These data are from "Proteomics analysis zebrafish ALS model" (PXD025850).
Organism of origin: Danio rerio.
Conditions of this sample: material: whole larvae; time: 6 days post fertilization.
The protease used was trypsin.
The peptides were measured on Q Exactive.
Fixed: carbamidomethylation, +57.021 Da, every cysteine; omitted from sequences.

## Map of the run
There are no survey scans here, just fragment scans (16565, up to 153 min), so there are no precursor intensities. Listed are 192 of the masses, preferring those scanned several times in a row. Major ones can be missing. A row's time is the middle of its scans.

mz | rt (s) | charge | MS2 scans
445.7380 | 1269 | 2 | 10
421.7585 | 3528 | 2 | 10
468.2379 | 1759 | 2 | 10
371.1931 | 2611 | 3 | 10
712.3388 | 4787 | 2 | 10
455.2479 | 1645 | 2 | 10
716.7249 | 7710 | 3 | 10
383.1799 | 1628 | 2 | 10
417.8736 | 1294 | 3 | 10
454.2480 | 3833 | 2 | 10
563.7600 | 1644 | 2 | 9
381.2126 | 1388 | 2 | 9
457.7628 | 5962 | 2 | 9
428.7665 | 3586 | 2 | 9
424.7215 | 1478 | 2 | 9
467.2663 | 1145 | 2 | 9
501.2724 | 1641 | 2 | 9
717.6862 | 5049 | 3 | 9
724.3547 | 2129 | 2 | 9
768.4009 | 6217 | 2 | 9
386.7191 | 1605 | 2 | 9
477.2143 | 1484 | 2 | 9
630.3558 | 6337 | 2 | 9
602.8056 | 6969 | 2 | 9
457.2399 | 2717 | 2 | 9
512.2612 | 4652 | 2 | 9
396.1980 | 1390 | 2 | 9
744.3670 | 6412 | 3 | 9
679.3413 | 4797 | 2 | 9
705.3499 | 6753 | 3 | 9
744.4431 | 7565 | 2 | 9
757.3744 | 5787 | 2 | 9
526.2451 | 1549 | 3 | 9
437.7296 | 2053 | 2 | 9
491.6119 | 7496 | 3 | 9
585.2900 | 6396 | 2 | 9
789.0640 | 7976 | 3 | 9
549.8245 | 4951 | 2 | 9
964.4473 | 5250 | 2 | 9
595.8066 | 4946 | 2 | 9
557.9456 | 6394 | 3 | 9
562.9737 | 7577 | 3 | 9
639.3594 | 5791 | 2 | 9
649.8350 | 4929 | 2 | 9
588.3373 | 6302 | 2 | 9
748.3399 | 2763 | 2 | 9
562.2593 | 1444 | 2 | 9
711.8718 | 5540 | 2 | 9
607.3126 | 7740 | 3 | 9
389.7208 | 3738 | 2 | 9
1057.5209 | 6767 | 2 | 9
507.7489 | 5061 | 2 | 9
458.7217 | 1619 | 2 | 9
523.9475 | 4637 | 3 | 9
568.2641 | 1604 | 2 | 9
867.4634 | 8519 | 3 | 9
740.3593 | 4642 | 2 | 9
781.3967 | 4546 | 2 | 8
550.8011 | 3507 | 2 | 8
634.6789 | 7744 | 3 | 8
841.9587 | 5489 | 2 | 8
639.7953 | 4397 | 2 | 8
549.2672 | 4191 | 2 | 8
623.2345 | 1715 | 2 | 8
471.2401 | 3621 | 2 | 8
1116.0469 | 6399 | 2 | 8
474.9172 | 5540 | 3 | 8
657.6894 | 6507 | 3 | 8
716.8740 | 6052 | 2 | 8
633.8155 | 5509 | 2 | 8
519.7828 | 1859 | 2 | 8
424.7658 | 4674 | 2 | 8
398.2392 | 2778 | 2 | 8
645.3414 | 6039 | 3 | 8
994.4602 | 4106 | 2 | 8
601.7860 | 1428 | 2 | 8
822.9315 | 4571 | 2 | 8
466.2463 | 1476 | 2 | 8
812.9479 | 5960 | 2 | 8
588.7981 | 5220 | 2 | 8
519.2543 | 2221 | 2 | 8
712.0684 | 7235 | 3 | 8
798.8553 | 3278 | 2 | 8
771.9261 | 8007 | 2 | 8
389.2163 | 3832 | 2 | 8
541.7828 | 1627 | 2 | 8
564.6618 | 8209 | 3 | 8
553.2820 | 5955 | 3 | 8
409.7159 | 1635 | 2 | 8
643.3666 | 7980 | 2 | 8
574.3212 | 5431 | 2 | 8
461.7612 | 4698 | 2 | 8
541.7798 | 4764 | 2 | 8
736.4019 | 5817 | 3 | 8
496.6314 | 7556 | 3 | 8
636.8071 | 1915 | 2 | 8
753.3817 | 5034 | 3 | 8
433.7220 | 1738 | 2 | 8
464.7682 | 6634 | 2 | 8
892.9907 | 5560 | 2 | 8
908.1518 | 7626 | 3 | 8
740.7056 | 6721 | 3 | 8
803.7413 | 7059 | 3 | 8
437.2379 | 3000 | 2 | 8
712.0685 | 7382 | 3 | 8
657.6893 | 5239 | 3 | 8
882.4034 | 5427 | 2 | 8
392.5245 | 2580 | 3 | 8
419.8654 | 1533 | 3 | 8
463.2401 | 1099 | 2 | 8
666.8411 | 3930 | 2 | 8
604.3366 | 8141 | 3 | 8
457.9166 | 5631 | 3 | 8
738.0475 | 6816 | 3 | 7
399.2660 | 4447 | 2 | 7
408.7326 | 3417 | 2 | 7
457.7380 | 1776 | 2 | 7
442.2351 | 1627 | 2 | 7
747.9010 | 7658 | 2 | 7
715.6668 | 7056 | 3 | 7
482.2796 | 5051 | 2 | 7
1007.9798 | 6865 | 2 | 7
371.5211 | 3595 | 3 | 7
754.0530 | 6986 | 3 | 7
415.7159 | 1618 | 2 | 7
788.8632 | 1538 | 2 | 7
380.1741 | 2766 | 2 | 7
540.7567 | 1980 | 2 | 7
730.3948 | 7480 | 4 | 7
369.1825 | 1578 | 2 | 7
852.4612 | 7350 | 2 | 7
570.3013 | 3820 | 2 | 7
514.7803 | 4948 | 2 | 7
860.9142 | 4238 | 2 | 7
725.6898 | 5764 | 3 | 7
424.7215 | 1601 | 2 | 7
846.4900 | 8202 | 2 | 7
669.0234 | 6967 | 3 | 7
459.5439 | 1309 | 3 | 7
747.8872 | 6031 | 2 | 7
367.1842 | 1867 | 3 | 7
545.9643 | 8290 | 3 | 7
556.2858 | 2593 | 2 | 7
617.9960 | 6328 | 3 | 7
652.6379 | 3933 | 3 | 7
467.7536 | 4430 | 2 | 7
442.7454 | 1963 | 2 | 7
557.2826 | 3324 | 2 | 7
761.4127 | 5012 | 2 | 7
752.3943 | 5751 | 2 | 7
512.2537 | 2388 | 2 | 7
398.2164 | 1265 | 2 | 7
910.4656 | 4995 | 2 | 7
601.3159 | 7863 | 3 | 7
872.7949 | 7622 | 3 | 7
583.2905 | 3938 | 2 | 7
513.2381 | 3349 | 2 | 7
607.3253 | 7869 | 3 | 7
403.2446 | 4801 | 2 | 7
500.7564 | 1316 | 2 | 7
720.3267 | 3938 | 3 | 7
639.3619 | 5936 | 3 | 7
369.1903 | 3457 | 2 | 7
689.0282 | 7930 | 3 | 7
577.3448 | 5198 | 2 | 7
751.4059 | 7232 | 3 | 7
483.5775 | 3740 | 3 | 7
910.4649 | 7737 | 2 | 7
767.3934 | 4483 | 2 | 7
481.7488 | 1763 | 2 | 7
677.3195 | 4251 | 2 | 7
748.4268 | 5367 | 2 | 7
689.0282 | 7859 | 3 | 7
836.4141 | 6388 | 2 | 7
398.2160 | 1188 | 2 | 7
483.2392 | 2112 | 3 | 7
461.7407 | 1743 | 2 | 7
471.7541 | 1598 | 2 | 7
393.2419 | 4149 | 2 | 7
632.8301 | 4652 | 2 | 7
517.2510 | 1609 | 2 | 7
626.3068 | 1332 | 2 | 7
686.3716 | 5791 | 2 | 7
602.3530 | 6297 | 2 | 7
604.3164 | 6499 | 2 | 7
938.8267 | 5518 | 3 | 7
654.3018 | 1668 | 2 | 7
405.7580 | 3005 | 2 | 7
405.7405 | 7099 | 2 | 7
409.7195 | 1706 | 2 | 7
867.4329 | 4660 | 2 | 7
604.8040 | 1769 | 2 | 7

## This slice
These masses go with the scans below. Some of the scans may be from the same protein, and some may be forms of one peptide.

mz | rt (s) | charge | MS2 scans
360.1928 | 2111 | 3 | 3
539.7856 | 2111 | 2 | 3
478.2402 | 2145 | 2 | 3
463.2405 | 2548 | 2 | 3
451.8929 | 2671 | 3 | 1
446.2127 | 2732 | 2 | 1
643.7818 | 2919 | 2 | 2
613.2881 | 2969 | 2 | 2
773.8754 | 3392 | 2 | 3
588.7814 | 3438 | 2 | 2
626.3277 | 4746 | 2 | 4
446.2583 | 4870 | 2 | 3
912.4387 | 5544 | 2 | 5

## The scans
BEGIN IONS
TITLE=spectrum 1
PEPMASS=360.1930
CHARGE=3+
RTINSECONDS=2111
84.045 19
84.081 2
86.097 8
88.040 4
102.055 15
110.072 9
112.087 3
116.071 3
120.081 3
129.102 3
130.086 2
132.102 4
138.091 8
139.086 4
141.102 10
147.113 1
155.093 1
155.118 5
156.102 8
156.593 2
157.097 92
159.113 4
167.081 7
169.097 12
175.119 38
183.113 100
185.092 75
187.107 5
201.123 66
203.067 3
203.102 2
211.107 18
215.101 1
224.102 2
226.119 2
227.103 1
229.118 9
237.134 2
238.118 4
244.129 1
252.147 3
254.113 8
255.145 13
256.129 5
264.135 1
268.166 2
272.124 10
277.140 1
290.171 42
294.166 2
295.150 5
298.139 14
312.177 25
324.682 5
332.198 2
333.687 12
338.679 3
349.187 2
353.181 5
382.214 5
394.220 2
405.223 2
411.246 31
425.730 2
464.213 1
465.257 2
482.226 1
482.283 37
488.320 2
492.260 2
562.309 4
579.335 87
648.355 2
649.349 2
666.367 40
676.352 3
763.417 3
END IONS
Fragment ions:
ion	m/z
y1	175.119
y2	312.177
y2²⁺	156.593
y3	411.246
y4	482.283
y5	579.335
y5²⁺	290.171
y6	666.367
y6²⁺	333.687
y7	763.417
y7²⁺	382.214
y7³⁺	255.145
y8²⁺	425.730
b2	229.118
y2-H2O	294.166
y2-NH3	295.150
y3-NH3	394.220
y4-NH3	465.257
y5-NH3	562.309
y6-H2O	648.355
y6-H2O²⁺	324.682
b2-H2O	211.107
b3-H2O	298.139
b5-H2O	482.226
a1	102.055
a2	201.123
PA-CO internal	141.102
SP-CO internal	157.097
VS-CO internal	159.113
SP-H2O internal	167.081
PA internal	169.097
SP internal	185.092
VS internal	187.107
VH internal	237.134
SPA-H2O internal	238.118
SPS-H2O internal	254.113
SPA internal	256.129
PAV internal	268.166
SPS internal	272.124
PSPA internal	353.181
PAVH internal	405.223
imm E-H2O	84.045
imm H	110.072
imm R-NH3	112.087
Likeliest peptide: EVSPSPAVHR (0.99)

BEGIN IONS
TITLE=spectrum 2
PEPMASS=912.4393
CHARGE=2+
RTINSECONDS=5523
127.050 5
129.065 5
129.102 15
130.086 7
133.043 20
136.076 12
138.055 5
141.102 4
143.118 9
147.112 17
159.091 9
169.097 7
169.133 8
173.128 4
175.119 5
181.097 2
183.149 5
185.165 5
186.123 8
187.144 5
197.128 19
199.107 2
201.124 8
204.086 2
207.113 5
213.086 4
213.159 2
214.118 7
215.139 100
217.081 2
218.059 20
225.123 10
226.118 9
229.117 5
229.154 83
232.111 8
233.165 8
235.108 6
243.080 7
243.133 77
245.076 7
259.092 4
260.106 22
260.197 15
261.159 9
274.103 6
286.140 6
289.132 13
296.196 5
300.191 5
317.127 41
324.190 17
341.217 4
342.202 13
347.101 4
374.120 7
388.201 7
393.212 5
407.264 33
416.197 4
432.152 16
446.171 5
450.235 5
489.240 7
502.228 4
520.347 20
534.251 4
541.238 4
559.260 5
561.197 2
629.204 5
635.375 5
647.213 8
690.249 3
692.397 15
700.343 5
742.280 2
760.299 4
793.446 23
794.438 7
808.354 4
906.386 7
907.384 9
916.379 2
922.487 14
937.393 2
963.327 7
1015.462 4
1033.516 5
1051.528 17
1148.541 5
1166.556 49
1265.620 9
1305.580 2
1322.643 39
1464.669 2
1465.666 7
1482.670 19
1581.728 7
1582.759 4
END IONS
Fragment ions:
ion	m/z
y1	147.112
y2	260.197
y3	407.264
y4	520.347
y5	635.375
y6	692.397
y7	793.446
y8	922.487
y9	1051.528
y10	1166.556
y11	1265.620
y12	1322.643
y13	1482.670
b2	243.133
b3	342.202
b4	502.228
y1-H2O	129.102
y1-NH3	130.086
y9-H2O	1033.516
y10-H2O	1148.541
y13-H2O	1464.669
b2-H2O	225.123
b3-H2O	324.190
b5-H2O	541.238
a2	215.139
IV-CO internal	185.165
DI-CO internal	201.124
IV internal	213.159
DE-CO internal	217.081
CG internal	218.059
DI internal	229.117
VC-CO internal	232.111
IF-CO internal	233.165
DE internal	245.076
EE internal	259.092
VC internal	260.106
IF internal	261.159
TGD internal	274.103
GDI internal	286.140
VCG internal	317.127
DEE internal	374.120
VCGV internal	416.197
CGVD internal	432.152
imm C(cam)	133.043
Likeliest peptide: EIVCGVDEETGDIFLK (0.99)

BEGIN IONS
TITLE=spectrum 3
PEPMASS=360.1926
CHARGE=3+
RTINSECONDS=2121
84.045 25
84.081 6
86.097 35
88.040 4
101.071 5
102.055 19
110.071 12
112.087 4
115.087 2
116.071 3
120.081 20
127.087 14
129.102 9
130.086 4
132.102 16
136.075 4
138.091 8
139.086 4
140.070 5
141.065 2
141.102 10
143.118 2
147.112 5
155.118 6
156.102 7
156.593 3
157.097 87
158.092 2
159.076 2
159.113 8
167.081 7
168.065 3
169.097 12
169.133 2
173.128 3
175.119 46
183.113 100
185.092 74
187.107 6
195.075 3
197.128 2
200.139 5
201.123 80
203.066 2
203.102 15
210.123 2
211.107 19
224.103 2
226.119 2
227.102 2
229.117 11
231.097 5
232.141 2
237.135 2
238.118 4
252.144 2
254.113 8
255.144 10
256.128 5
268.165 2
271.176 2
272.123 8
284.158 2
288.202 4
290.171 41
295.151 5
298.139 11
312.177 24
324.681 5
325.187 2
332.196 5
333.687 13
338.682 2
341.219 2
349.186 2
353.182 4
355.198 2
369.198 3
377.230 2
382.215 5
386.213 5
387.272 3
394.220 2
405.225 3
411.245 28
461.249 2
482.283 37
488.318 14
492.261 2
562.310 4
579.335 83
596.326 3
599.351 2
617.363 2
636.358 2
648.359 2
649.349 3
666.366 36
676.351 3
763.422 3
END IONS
The same precursor as scan 1 and at about the same time. Shared peaks include that scan's y4, y5, y5²⁺, y6, y6²⁺, y7, y7²⁺ and y7³⁺.
Fragment ions:
ion	m/z
y1	175.119
y2	312.177
y2²⁺	156.593
y3	411.245
y4	482.283
y5	579.335
y5²⁺	290.171
y6	666.366
y6²⁺	333.687
y7	763.422
y7²⁺	382.215
y7³⁺	255.144
y8³⁺	284.158
b2	229.117
y1-NH3	158.092
y2-NH3	295.151
y3-NH3	394.220
y5-NH3	562.310
y6-H2O	648.359
y6-H2O²⁺	324.681
b2-H2O	211.107
b3-H2O	298.139
a1	102.055
a2	201.123
PA-CO internal	141.102
SP-CO internal	157.097
VS-CO internal	159.113
SP-H2O internal	167.081
PA internal	169.097
SP internal	185.092
VS internal	187.107
VH internal	237.135
SPA-H2O internal	238.118
SPS-H2O internal	254.113
SPA internal	256.128
PAV internal	268.165
SPS internal	272.123
PSPA internal	353.182
SPAV internal	355.198
PAVH internal	405.225
imm E-H2O	84.045
imm H	110.071
imm R-NH3	112.087
Likeliest peptide: EVSPSPAVHR (0.99)

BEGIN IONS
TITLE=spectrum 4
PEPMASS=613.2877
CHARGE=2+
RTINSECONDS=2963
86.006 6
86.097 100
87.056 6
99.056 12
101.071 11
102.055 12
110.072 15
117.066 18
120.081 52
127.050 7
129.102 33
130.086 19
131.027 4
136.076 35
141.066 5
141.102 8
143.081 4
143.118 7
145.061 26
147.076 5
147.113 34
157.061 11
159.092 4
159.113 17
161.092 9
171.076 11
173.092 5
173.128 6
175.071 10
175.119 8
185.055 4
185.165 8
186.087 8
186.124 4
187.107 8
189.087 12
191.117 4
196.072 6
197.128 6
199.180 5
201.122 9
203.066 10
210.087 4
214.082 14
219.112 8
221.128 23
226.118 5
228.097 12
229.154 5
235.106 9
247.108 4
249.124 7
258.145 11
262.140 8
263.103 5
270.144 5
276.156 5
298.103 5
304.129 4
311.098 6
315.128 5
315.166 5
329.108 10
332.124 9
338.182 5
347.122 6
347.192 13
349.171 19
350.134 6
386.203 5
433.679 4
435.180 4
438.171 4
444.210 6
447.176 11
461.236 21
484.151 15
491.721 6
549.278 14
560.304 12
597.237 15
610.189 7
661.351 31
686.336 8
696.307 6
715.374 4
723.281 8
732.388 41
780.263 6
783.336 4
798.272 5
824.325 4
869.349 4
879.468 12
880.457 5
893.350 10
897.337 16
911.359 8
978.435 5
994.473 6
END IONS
Fragment ions:
ion	m/z
y1	147.113
y2	276.156
y3	347.192
y4	461.236
y5	560.304
y6	661.351
y7	732.388
b2	145.061
b4	347.122
y1-H2O	129.102
y1-NH3	130.086
y2-H2O	258.145
y4-NH3	444.210
b2-H2O	127.050
b3-H2O	214.082
b4-H2O	329.108
a2	117.066
NAE internal	315.128
TVN internal	315.166
SDF-H2O internal	332.124
SDF internal	350.134
ATVN internal	386.203
imm N	87.056
imm E	102.055
imm F	120.081
Likeliest peptide: GSSDFATVNAEK (0.99)

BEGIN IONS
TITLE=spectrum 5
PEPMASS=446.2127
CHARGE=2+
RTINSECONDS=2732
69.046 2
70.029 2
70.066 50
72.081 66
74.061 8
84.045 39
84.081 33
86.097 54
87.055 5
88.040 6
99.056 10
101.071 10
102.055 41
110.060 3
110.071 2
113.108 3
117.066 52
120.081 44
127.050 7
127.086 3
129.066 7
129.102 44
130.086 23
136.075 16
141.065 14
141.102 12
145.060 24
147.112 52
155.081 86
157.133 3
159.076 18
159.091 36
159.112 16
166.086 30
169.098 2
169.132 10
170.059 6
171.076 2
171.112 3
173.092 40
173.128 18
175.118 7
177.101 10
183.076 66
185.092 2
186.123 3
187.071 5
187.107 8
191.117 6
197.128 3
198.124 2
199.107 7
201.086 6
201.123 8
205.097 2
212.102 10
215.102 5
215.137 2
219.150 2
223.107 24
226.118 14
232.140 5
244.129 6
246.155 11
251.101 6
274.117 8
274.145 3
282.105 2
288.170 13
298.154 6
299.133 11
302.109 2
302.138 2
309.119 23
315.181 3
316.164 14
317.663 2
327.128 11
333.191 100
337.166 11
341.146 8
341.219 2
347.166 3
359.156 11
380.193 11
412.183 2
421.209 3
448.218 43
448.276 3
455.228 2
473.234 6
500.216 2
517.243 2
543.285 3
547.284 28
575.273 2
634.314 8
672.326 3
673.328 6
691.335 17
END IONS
Fragment ions:
ion	m/z
y1	147.112
y2	333.191
y3	448.218
y4	547.284
y4²⁺	274.145
y5	634.314
y5²⁺	317.663
y6	691.335
b2	201.086
y1-H2O	129.102
y1-NH3	130.086
y2-H2O	315.181
y2-NH3	316.164
y6-H2O	673.328
y6-H2O²⁺	337.166
b2-H2O	183.076
b4-H2O	327.128
a1	102.055
a2	173.092
GSV-H2O internal	226.118
GSV internal	244.129
GSVD internal	359.156
imm V	72.081
imm E-H2O	84.045
imm K-NH3	84.081
imm D	88.040
imm W	159.091
Likeliest peptide: EAGSVDWK (0.99)

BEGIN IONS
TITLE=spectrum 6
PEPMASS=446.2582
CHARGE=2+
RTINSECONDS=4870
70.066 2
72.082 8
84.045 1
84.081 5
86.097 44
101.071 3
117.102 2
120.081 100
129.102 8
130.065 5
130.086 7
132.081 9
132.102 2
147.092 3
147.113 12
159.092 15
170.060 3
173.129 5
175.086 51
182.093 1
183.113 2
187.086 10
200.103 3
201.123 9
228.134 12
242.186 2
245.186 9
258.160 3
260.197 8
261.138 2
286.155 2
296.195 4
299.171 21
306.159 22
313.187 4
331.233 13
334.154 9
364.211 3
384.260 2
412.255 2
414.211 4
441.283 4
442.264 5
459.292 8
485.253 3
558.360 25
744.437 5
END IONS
Fragment ions:
ion	m/z
y1	147.113
y2	260.197
y3	331.233
y4	459.292
y5	558.360
y6	744.437
b2	334.154
y1-H2O	129.102
y1-NH3	130.086
y2-H2O	242.186
y4-H2O	441.283
y4-NH3	442.264
y6-NH3²⁺	364.211
a2	306.159
QA internal	200.103
VQ internal	228.134
WV-CO internal	258.160
WV internal	286.155
VQA internal	299.171
QAL internal	313.187
VQAL internal	412.255
WVQ internal	414.211
WVQA internal	485.253
imm V	72.082
imm Q-NH3	84.045
imm K-NH3	84.081
imm L/I	86.097
imm Q	101.071
imm F	120.081
imm W	159.092
Likeliest peptide: FWVQALK (0.99)

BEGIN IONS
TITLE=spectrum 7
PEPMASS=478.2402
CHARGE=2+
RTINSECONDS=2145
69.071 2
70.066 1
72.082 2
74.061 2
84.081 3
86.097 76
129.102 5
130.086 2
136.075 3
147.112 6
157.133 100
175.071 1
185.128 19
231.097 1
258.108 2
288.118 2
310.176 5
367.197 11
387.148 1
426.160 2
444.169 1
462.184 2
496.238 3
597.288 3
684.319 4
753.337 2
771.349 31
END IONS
Fragment ions:
ion	m/z
y1	147.112
y2	310.176
y3	367.197
y4	496.238
y5	597.288
y6	684.319
y7	771.349
b2	185.128
y1-H2O	129.102
y1-NH3	130.086
y7-H2O	753.337
a2	157.133
SS internal	175.071
TE internal	231.097
TEG internal	288.118
imm T	74.061
imm K-NH3	84.081
imm L/I	86.097
imm Y	136.075
Likeliest peptide: AISSTEGYK (0.99)

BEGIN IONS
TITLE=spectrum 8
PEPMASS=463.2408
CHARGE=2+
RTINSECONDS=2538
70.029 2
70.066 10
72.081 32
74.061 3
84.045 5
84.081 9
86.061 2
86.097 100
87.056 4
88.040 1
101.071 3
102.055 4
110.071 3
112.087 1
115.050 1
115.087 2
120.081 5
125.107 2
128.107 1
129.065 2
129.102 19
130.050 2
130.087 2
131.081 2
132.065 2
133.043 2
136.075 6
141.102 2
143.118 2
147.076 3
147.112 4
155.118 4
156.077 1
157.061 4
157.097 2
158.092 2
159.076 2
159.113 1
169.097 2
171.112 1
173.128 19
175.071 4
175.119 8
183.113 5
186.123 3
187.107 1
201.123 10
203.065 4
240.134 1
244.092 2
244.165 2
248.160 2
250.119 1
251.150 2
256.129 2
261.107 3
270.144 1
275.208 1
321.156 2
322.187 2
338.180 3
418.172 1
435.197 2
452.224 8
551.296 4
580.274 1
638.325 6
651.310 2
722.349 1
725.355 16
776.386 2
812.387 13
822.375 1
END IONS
Fragment ions:
ion	m/z
y1	175.119
y2	338.180
y3	452.224
y4	551.296
y5	638.325
y6	725.355
y7	812.387
b2	201.123
y1-NH3	158.092
y2-NH3	321.156
y3-NH3	435.197
b2-H2O	183.113
b3-H2O	270.144
a2	173.128
SS-CO internal	147.076
SS-H2O internal	157.061
SV-CO internal	159.113
SV-H2O internal	169.097
SS internal	175.071
SV internal	187.107
imm V	72.081
imm L/I	86.097
imm N	87.056
imm R-NH3	112.087
imm Y	136.075
Likeliest peptide: LSSSVNYR (0.99)

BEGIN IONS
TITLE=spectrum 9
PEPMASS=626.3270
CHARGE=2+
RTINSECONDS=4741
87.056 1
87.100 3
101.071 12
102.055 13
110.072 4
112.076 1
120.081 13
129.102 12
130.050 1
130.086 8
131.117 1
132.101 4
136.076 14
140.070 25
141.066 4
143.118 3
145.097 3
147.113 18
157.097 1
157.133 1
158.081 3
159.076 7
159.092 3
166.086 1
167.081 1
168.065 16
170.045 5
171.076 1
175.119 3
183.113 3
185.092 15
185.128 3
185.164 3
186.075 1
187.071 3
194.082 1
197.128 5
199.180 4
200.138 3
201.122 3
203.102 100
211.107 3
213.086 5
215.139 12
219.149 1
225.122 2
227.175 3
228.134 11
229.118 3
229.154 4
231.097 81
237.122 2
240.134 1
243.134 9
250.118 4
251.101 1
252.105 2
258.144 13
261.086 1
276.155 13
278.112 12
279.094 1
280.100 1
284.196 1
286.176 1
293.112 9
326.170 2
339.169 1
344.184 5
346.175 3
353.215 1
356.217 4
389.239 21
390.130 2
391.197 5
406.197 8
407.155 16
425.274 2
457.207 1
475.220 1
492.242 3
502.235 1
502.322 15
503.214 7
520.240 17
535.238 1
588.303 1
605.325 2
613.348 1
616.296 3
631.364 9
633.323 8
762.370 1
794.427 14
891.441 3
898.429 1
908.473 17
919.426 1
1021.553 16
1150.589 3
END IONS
Fragment ions:
ion	m/z
y1	147.113
y2	276.155
y3	389.239
y4	502.322
y5	631.364
y6	794.427
y7	908.473
y8	1021.553
y9	1150.589
b2	231.097
b3	344.184
y1-H2O	129.102
y1-NH3	130.086
y2-H2O	258.144
y5-H2O	613.348
y7-NH3	891.441
b2-H2O	213.086
b3-H2O	326.170
a2	203.102
IL-CO internal	199.180
LN-CO internal	200.138
EL-CO internal	215.139
EL-H2O internal	225.122
IL internal	227.175
LN internal	228.134
EL internal	243.134
NY-CO internal	250.118
NY internal	278.112
YE internal	293.112
EIL internal	356.217
LNY internal	391.197
YEI internal	406.197
NYE internal	407.155
ELNY internal	520.240
imm N	87.056
imm E	102.055
imm Y	136.076
Likeliest peptide: TELNYEILEK (0.99)

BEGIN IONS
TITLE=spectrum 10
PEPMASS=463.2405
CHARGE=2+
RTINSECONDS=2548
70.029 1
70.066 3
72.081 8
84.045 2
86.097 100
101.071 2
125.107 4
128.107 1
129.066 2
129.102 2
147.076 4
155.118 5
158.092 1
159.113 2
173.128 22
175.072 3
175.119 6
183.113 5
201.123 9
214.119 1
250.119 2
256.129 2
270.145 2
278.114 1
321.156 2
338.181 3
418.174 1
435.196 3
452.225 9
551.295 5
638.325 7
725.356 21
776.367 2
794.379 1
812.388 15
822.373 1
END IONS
Same precursor as scan 8 and at about the same time. Shared peaks include scan 8's b2, y1, y2, y3, y4, y5, y6 and y7.
Fragment ions:
ion	m/z
y1	175.119
y2	338.181
y3	452.225
y4	551.295
y5	638.325
y6	725.356
y7	812.388
b2	201.123
y1-NH3	158.092
y2-NH3	321.156
y3-NH3	435.196
y7-H2O	794.379
b2-H2O	183.113
b3-H2O	270.145
a2	173.128
SS-CO internal	147.076
SS internal	175.072
VN internal	214.119
NY-CO internal	250.119
NY internal	278.114
imm V	72.081
imm L/I	86.097
Likeliest peptide: LSSSVNYR (0.99)

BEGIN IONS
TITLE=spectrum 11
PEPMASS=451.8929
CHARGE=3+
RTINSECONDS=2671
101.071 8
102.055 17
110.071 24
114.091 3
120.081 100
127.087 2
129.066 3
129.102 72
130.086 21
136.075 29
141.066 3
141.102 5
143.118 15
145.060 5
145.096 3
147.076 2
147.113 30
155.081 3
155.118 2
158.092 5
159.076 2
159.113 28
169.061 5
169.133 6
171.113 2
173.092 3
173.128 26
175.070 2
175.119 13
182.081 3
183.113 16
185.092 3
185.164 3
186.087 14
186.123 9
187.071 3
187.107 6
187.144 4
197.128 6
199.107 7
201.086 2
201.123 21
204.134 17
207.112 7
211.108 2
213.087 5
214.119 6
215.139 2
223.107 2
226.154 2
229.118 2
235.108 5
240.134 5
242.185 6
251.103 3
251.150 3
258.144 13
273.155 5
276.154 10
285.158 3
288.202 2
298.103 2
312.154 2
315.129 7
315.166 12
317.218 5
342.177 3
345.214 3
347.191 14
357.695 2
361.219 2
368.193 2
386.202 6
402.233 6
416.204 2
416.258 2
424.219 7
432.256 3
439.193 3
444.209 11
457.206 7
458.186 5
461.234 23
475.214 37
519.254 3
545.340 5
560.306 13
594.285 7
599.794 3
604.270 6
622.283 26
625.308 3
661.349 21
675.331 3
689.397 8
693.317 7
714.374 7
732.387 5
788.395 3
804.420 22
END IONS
Compared with scan 4, this peptide measures about 128.10 Da heavier. The peaks in common include scan 4's y1, y2, y3, y4, y5, y6 and y7. Shifted by that mass: scan 4's b2 to 273.155 (b3 here), b4 to 475.214 (b5 here).
Fragment ions:
ion	m/z
y1	147.113
y2	276.154
y3	347.191
y4	461.234
y5	560.306
y6	661.349
y7	732.387
b2	186.123
b3	273.155
b5	475.214
b6	622.283
b7	693.317
y1-H2O	129.102
y1-NH3	130.086
y2-H2O	258.144
y4-NH3	444.209
y7-H2O	714.374
y7-H2O²⁺	357.695
b4-H2O	342.177
b5-H2O	457.206
b5-NH3	458.186
b6-H2O	604.270
a6	594.285
NAE internal	315.129
TVN internal	315.166
ATVN internal	386.202
imm E	102.055
imm F	120.081
Likeliest peptide: KGSSDFATVNAEK (0.99)

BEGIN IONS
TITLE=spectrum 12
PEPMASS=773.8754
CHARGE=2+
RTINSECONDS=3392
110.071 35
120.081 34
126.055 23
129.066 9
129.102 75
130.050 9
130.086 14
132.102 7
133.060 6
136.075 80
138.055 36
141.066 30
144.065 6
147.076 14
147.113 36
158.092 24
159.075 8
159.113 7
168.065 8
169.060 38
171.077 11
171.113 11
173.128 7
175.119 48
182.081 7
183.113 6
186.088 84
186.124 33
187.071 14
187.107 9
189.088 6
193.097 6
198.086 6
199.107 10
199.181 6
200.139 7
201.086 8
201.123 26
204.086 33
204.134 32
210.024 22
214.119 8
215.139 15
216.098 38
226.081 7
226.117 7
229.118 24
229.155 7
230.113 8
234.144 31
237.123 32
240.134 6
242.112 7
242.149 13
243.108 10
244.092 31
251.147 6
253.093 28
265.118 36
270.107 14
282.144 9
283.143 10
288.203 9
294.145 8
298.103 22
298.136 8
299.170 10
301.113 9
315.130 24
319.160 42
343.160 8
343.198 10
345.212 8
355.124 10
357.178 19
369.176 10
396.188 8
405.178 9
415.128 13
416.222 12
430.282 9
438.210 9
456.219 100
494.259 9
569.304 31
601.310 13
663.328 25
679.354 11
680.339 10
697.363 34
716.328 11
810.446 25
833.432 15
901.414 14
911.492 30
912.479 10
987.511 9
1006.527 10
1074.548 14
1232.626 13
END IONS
Fragment ions:
ion	m/z
y1	147.113
y2	204.134
y3	319.160
y4	456.219
y5	569.304
y6	697.363
y7	810.446
y8	911.492
y9	1074.548
y11	1232.626
b2	186.088
b3	315.130
y1-H2O	129.102
y1-NH3	130.086
y2-H2O	186.124
y2-NH3	187.107
y4-H2O	438.210
y6-H2O	679.354
y6-NH3	680.339
b2-NH3	169.060
b3-NH3	298.103
b4-NH3	355.124
a2	158.092
NEG internal	301.113
TIQ internal	343.198
imm H	110.071
imm Y	136.075
Likeliest peptide: ANEGTYTIQIHDGK (0.99)

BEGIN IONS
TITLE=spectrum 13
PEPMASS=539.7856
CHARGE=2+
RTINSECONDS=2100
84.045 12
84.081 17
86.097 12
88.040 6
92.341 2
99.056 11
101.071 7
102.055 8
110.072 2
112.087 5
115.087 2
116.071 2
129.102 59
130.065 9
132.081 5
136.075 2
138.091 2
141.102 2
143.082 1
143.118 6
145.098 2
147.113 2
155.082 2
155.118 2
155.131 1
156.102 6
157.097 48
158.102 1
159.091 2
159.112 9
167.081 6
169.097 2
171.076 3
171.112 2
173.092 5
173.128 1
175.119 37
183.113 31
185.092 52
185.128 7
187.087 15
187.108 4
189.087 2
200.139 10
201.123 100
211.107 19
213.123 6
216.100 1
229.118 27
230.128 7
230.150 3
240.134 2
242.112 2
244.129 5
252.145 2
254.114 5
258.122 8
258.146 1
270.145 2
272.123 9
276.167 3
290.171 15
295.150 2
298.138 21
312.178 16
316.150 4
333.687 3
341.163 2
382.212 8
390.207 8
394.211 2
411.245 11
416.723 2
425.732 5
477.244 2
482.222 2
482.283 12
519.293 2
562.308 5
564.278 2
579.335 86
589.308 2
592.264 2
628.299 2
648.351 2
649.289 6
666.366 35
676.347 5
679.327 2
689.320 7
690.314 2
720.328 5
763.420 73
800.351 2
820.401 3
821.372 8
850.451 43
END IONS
The same neutral mass as scan 1, in a different charge state and at about the same time. The peaks in common include scan 1's y4, y5, y5²⁺, y6, y6²⁺, y7, y7²⁺ and y8²⁺.
Fragment ions:
ion	m/z
y1	175.119
y2	312.178
y3	411.245
y4	482.283
y5	579.335
y5²⁺	290.171
y6	666.366
y6²⁺	333.687
y7	763.420
y7²⁺	382.212
y8	850.451
y8²⁺	425.732
b2	229.118
b3	316.150
y2-NH3	295.150
y5-NH3	562.308
y6-H2O	648.351
y8-H2O²⁺	416.723
b2-H2O	211.107
b3-H2O	298.138
b5-H2O	482.222
a1	102.055
a2	201.123
PA-CO internal	141.102
AV-CO internal	143.118
SP-CO internal	157.097
VS-CO internal	159.112
SP-H2O internal	167.081
PA internal	169.097
AV internal	171.112
SP internal	185.092
VS internal	187.108
SPS-H2O internal	254.114
SPS internal	272.123
PSPAVH internal	589.308
imm E-H2O	84.045
imm H	110.072
imm R-NH3	112.087
SP-CO internal+i	158.102
Likeliest peptide: EVSPSPAVHR (0.99)

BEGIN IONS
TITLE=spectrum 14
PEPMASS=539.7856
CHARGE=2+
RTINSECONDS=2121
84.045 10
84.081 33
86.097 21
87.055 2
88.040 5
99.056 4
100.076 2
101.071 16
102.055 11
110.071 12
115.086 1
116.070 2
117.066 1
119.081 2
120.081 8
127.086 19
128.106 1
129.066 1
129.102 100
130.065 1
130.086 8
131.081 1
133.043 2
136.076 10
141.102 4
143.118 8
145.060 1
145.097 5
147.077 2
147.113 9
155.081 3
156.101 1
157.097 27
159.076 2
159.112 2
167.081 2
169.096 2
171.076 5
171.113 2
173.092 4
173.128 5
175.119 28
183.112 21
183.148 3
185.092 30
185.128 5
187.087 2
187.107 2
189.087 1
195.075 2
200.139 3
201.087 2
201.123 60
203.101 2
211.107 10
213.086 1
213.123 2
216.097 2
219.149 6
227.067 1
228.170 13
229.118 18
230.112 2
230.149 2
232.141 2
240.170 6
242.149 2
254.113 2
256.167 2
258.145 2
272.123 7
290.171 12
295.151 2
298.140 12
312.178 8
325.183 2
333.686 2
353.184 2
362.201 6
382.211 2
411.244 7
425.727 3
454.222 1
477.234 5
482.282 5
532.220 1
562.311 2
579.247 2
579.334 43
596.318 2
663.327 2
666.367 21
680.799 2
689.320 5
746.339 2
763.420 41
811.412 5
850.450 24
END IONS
Same precursor as scan 13 and at about the same time. Recurring here: scan 13's y5, y5²⁺, y6, y6²⁺, y7, y7²⁺, y8 and y8²⁺.
Fragment ions:
ion	m/z
y1	175.119
y2	312.178
y3	411.244
y4	482.282
y5	579.334
y5²⁺	290.171
y6	666.367
y6²⁺	333.686
y7	763.420
y7²⁺	382.211
y8	850.450
y8²⁺	425.727
b2	229.118
y2-NH3	295.151
y5-NH3	562.311
b2-H2O	211.107
b3-H2O	298.140
a1	102.055
a2	201.123
SPS-H2O internal	254.113
SPS internal	272.123
PSPA internal	353.184
imm E-H2O	84.045
imm H	110.071
Likeliest peptide: EVSPSPAVHR (0.99)

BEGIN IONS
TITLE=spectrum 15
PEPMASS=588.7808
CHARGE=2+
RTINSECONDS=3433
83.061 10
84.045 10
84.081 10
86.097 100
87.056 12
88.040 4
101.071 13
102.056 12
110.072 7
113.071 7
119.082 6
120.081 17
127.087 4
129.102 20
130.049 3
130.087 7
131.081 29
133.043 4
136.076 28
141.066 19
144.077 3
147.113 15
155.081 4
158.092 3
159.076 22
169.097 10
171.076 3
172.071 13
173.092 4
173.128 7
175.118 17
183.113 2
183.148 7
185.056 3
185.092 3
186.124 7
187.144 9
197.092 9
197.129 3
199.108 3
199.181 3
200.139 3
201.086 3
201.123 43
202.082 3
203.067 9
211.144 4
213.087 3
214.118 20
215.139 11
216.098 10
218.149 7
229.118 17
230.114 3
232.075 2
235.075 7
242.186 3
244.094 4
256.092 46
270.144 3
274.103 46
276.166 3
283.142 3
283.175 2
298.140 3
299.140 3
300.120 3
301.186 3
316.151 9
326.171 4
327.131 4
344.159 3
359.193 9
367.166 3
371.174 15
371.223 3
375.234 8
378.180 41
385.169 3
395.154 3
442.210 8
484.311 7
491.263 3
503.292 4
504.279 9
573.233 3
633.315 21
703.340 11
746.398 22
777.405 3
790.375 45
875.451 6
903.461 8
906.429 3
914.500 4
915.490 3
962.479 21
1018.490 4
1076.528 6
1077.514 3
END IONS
Fragment ions:
ion	m/z
y1	147.113
y2	218.149
y3	378.180
y4	491.263
y6	703.340
y7	790.375
y8	903.461
y9	1018.490
b2	159.076
b3	274.103
y1-H2O	129.102
y1-NH3	130.087
y2-H2O	200.139
y2-NH3	201.123
b2-H2O	141.066
b3-H2O	256.092
a2	131.081
PI-CO internal	183.148
SD-H2O internal	185.056
DP-CO internal	185.092
SD internal	203.067
PI internal	211.144
DP internal	213.087
DL internal	229.118
CA internal	232.075
SDL-H2O internal	298.140
SDP internal	300.120
SDL internal	316.151
DPI internal	326.171
PIC internal	371.174
PICA internal	442.210
imm K-NH3	84.081
imm L/I	86.097
imm D	88.040
imm C(cam)	133.043
Likeliest peptide: ASDLSDPICAK (0.99)
Likely interfering peptide: VNSELEEVTR, 2+, precursor 588.30. Ions: y1 175.118, b2 214.118, y2 276.166, y3 375.234, y4 504.279, y5 633.315, y6 746.398, y7 875.451, y8 962.479

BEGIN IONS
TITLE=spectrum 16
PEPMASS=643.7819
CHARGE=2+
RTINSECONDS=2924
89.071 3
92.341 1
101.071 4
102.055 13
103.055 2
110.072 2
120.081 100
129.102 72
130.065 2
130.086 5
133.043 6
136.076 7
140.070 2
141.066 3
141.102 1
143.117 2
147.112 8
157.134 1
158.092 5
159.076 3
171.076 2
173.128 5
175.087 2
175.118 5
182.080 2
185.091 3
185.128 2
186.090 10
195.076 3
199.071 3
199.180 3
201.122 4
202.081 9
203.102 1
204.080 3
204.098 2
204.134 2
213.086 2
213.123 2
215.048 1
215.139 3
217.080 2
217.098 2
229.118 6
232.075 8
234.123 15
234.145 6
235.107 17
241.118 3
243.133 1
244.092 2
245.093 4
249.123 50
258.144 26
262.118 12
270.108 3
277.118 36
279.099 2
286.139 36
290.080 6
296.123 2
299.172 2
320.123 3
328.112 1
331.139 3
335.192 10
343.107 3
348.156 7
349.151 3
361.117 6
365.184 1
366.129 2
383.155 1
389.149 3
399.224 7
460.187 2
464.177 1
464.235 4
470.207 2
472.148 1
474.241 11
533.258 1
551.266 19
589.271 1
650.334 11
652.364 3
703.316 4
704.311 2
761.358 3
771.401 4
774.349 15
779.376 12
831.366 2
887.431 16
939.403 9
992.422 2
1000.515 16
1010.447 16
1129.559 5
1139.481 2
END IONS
Fragment ions:
ion	m/z
y1	147.112
y2	234.145
y3	335.192
y4	464.235
y5	551.266
y6	650.334
y7	779.376
y8	939.403
y8²⁺	470.207
y9	1010.447
y10	1139.481
b2	277.118
b3	348.156
y1-H2O	129.102
y1-NH3	130.086
y5-H2O	533.258
a2	249.123
EAC-H2O internal	343.107
EAC internal	361.117
CEV internal	389.149
ACEV internal	460.187
imm E	102.055
imm F	120.081
imm C(cam)	133.043
Likeliest peptide: FEACEVSETSK (0.99)

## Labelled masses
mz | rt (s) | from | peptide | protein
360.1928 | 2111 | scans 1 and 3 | EVSPSPAVHR | myom2a
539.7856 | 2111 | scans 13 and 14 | EVSPSPAVHR | myom2a
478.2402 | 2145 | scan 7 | AISSTEGYK | myom2a
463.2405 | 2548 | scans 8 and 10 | LSSSVNYR | myom2a
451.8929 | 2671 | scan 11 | KGSSDFATVNAEK | myom2a
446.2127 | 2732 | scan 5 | EAGSVDWK | myom2a
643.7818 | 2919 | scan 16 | FEACEVSETSK | myom2a
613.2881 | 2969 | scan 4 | GSSDFATVNAEK | myom2a
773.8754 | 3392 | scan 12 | ANEGTYTIQIHDGK | myom2a
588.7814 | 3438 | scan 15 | ASDLSDPICAK | myom2a
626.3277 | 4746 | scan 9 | TELNYEILEK | myom2a
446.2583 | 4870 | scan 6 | FWVQALK | myom2a
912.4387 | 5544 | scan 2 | EIVCGVDEETGDIFLK | myom2a

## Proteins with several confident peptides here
- Scans 1, 2, 3, 4, 5, 6, 7, 8, 9, 10, 11, 12, 13, 14, 15 and 16: 12 peptides of Myomesin 2a (myom2a, E7EYE1). These scans cover residues 726-743, 829-841, 873-883, 890-916, 996-1005, 1010-1024, 1031-1039 and 1059-1072 of its 1501 residues.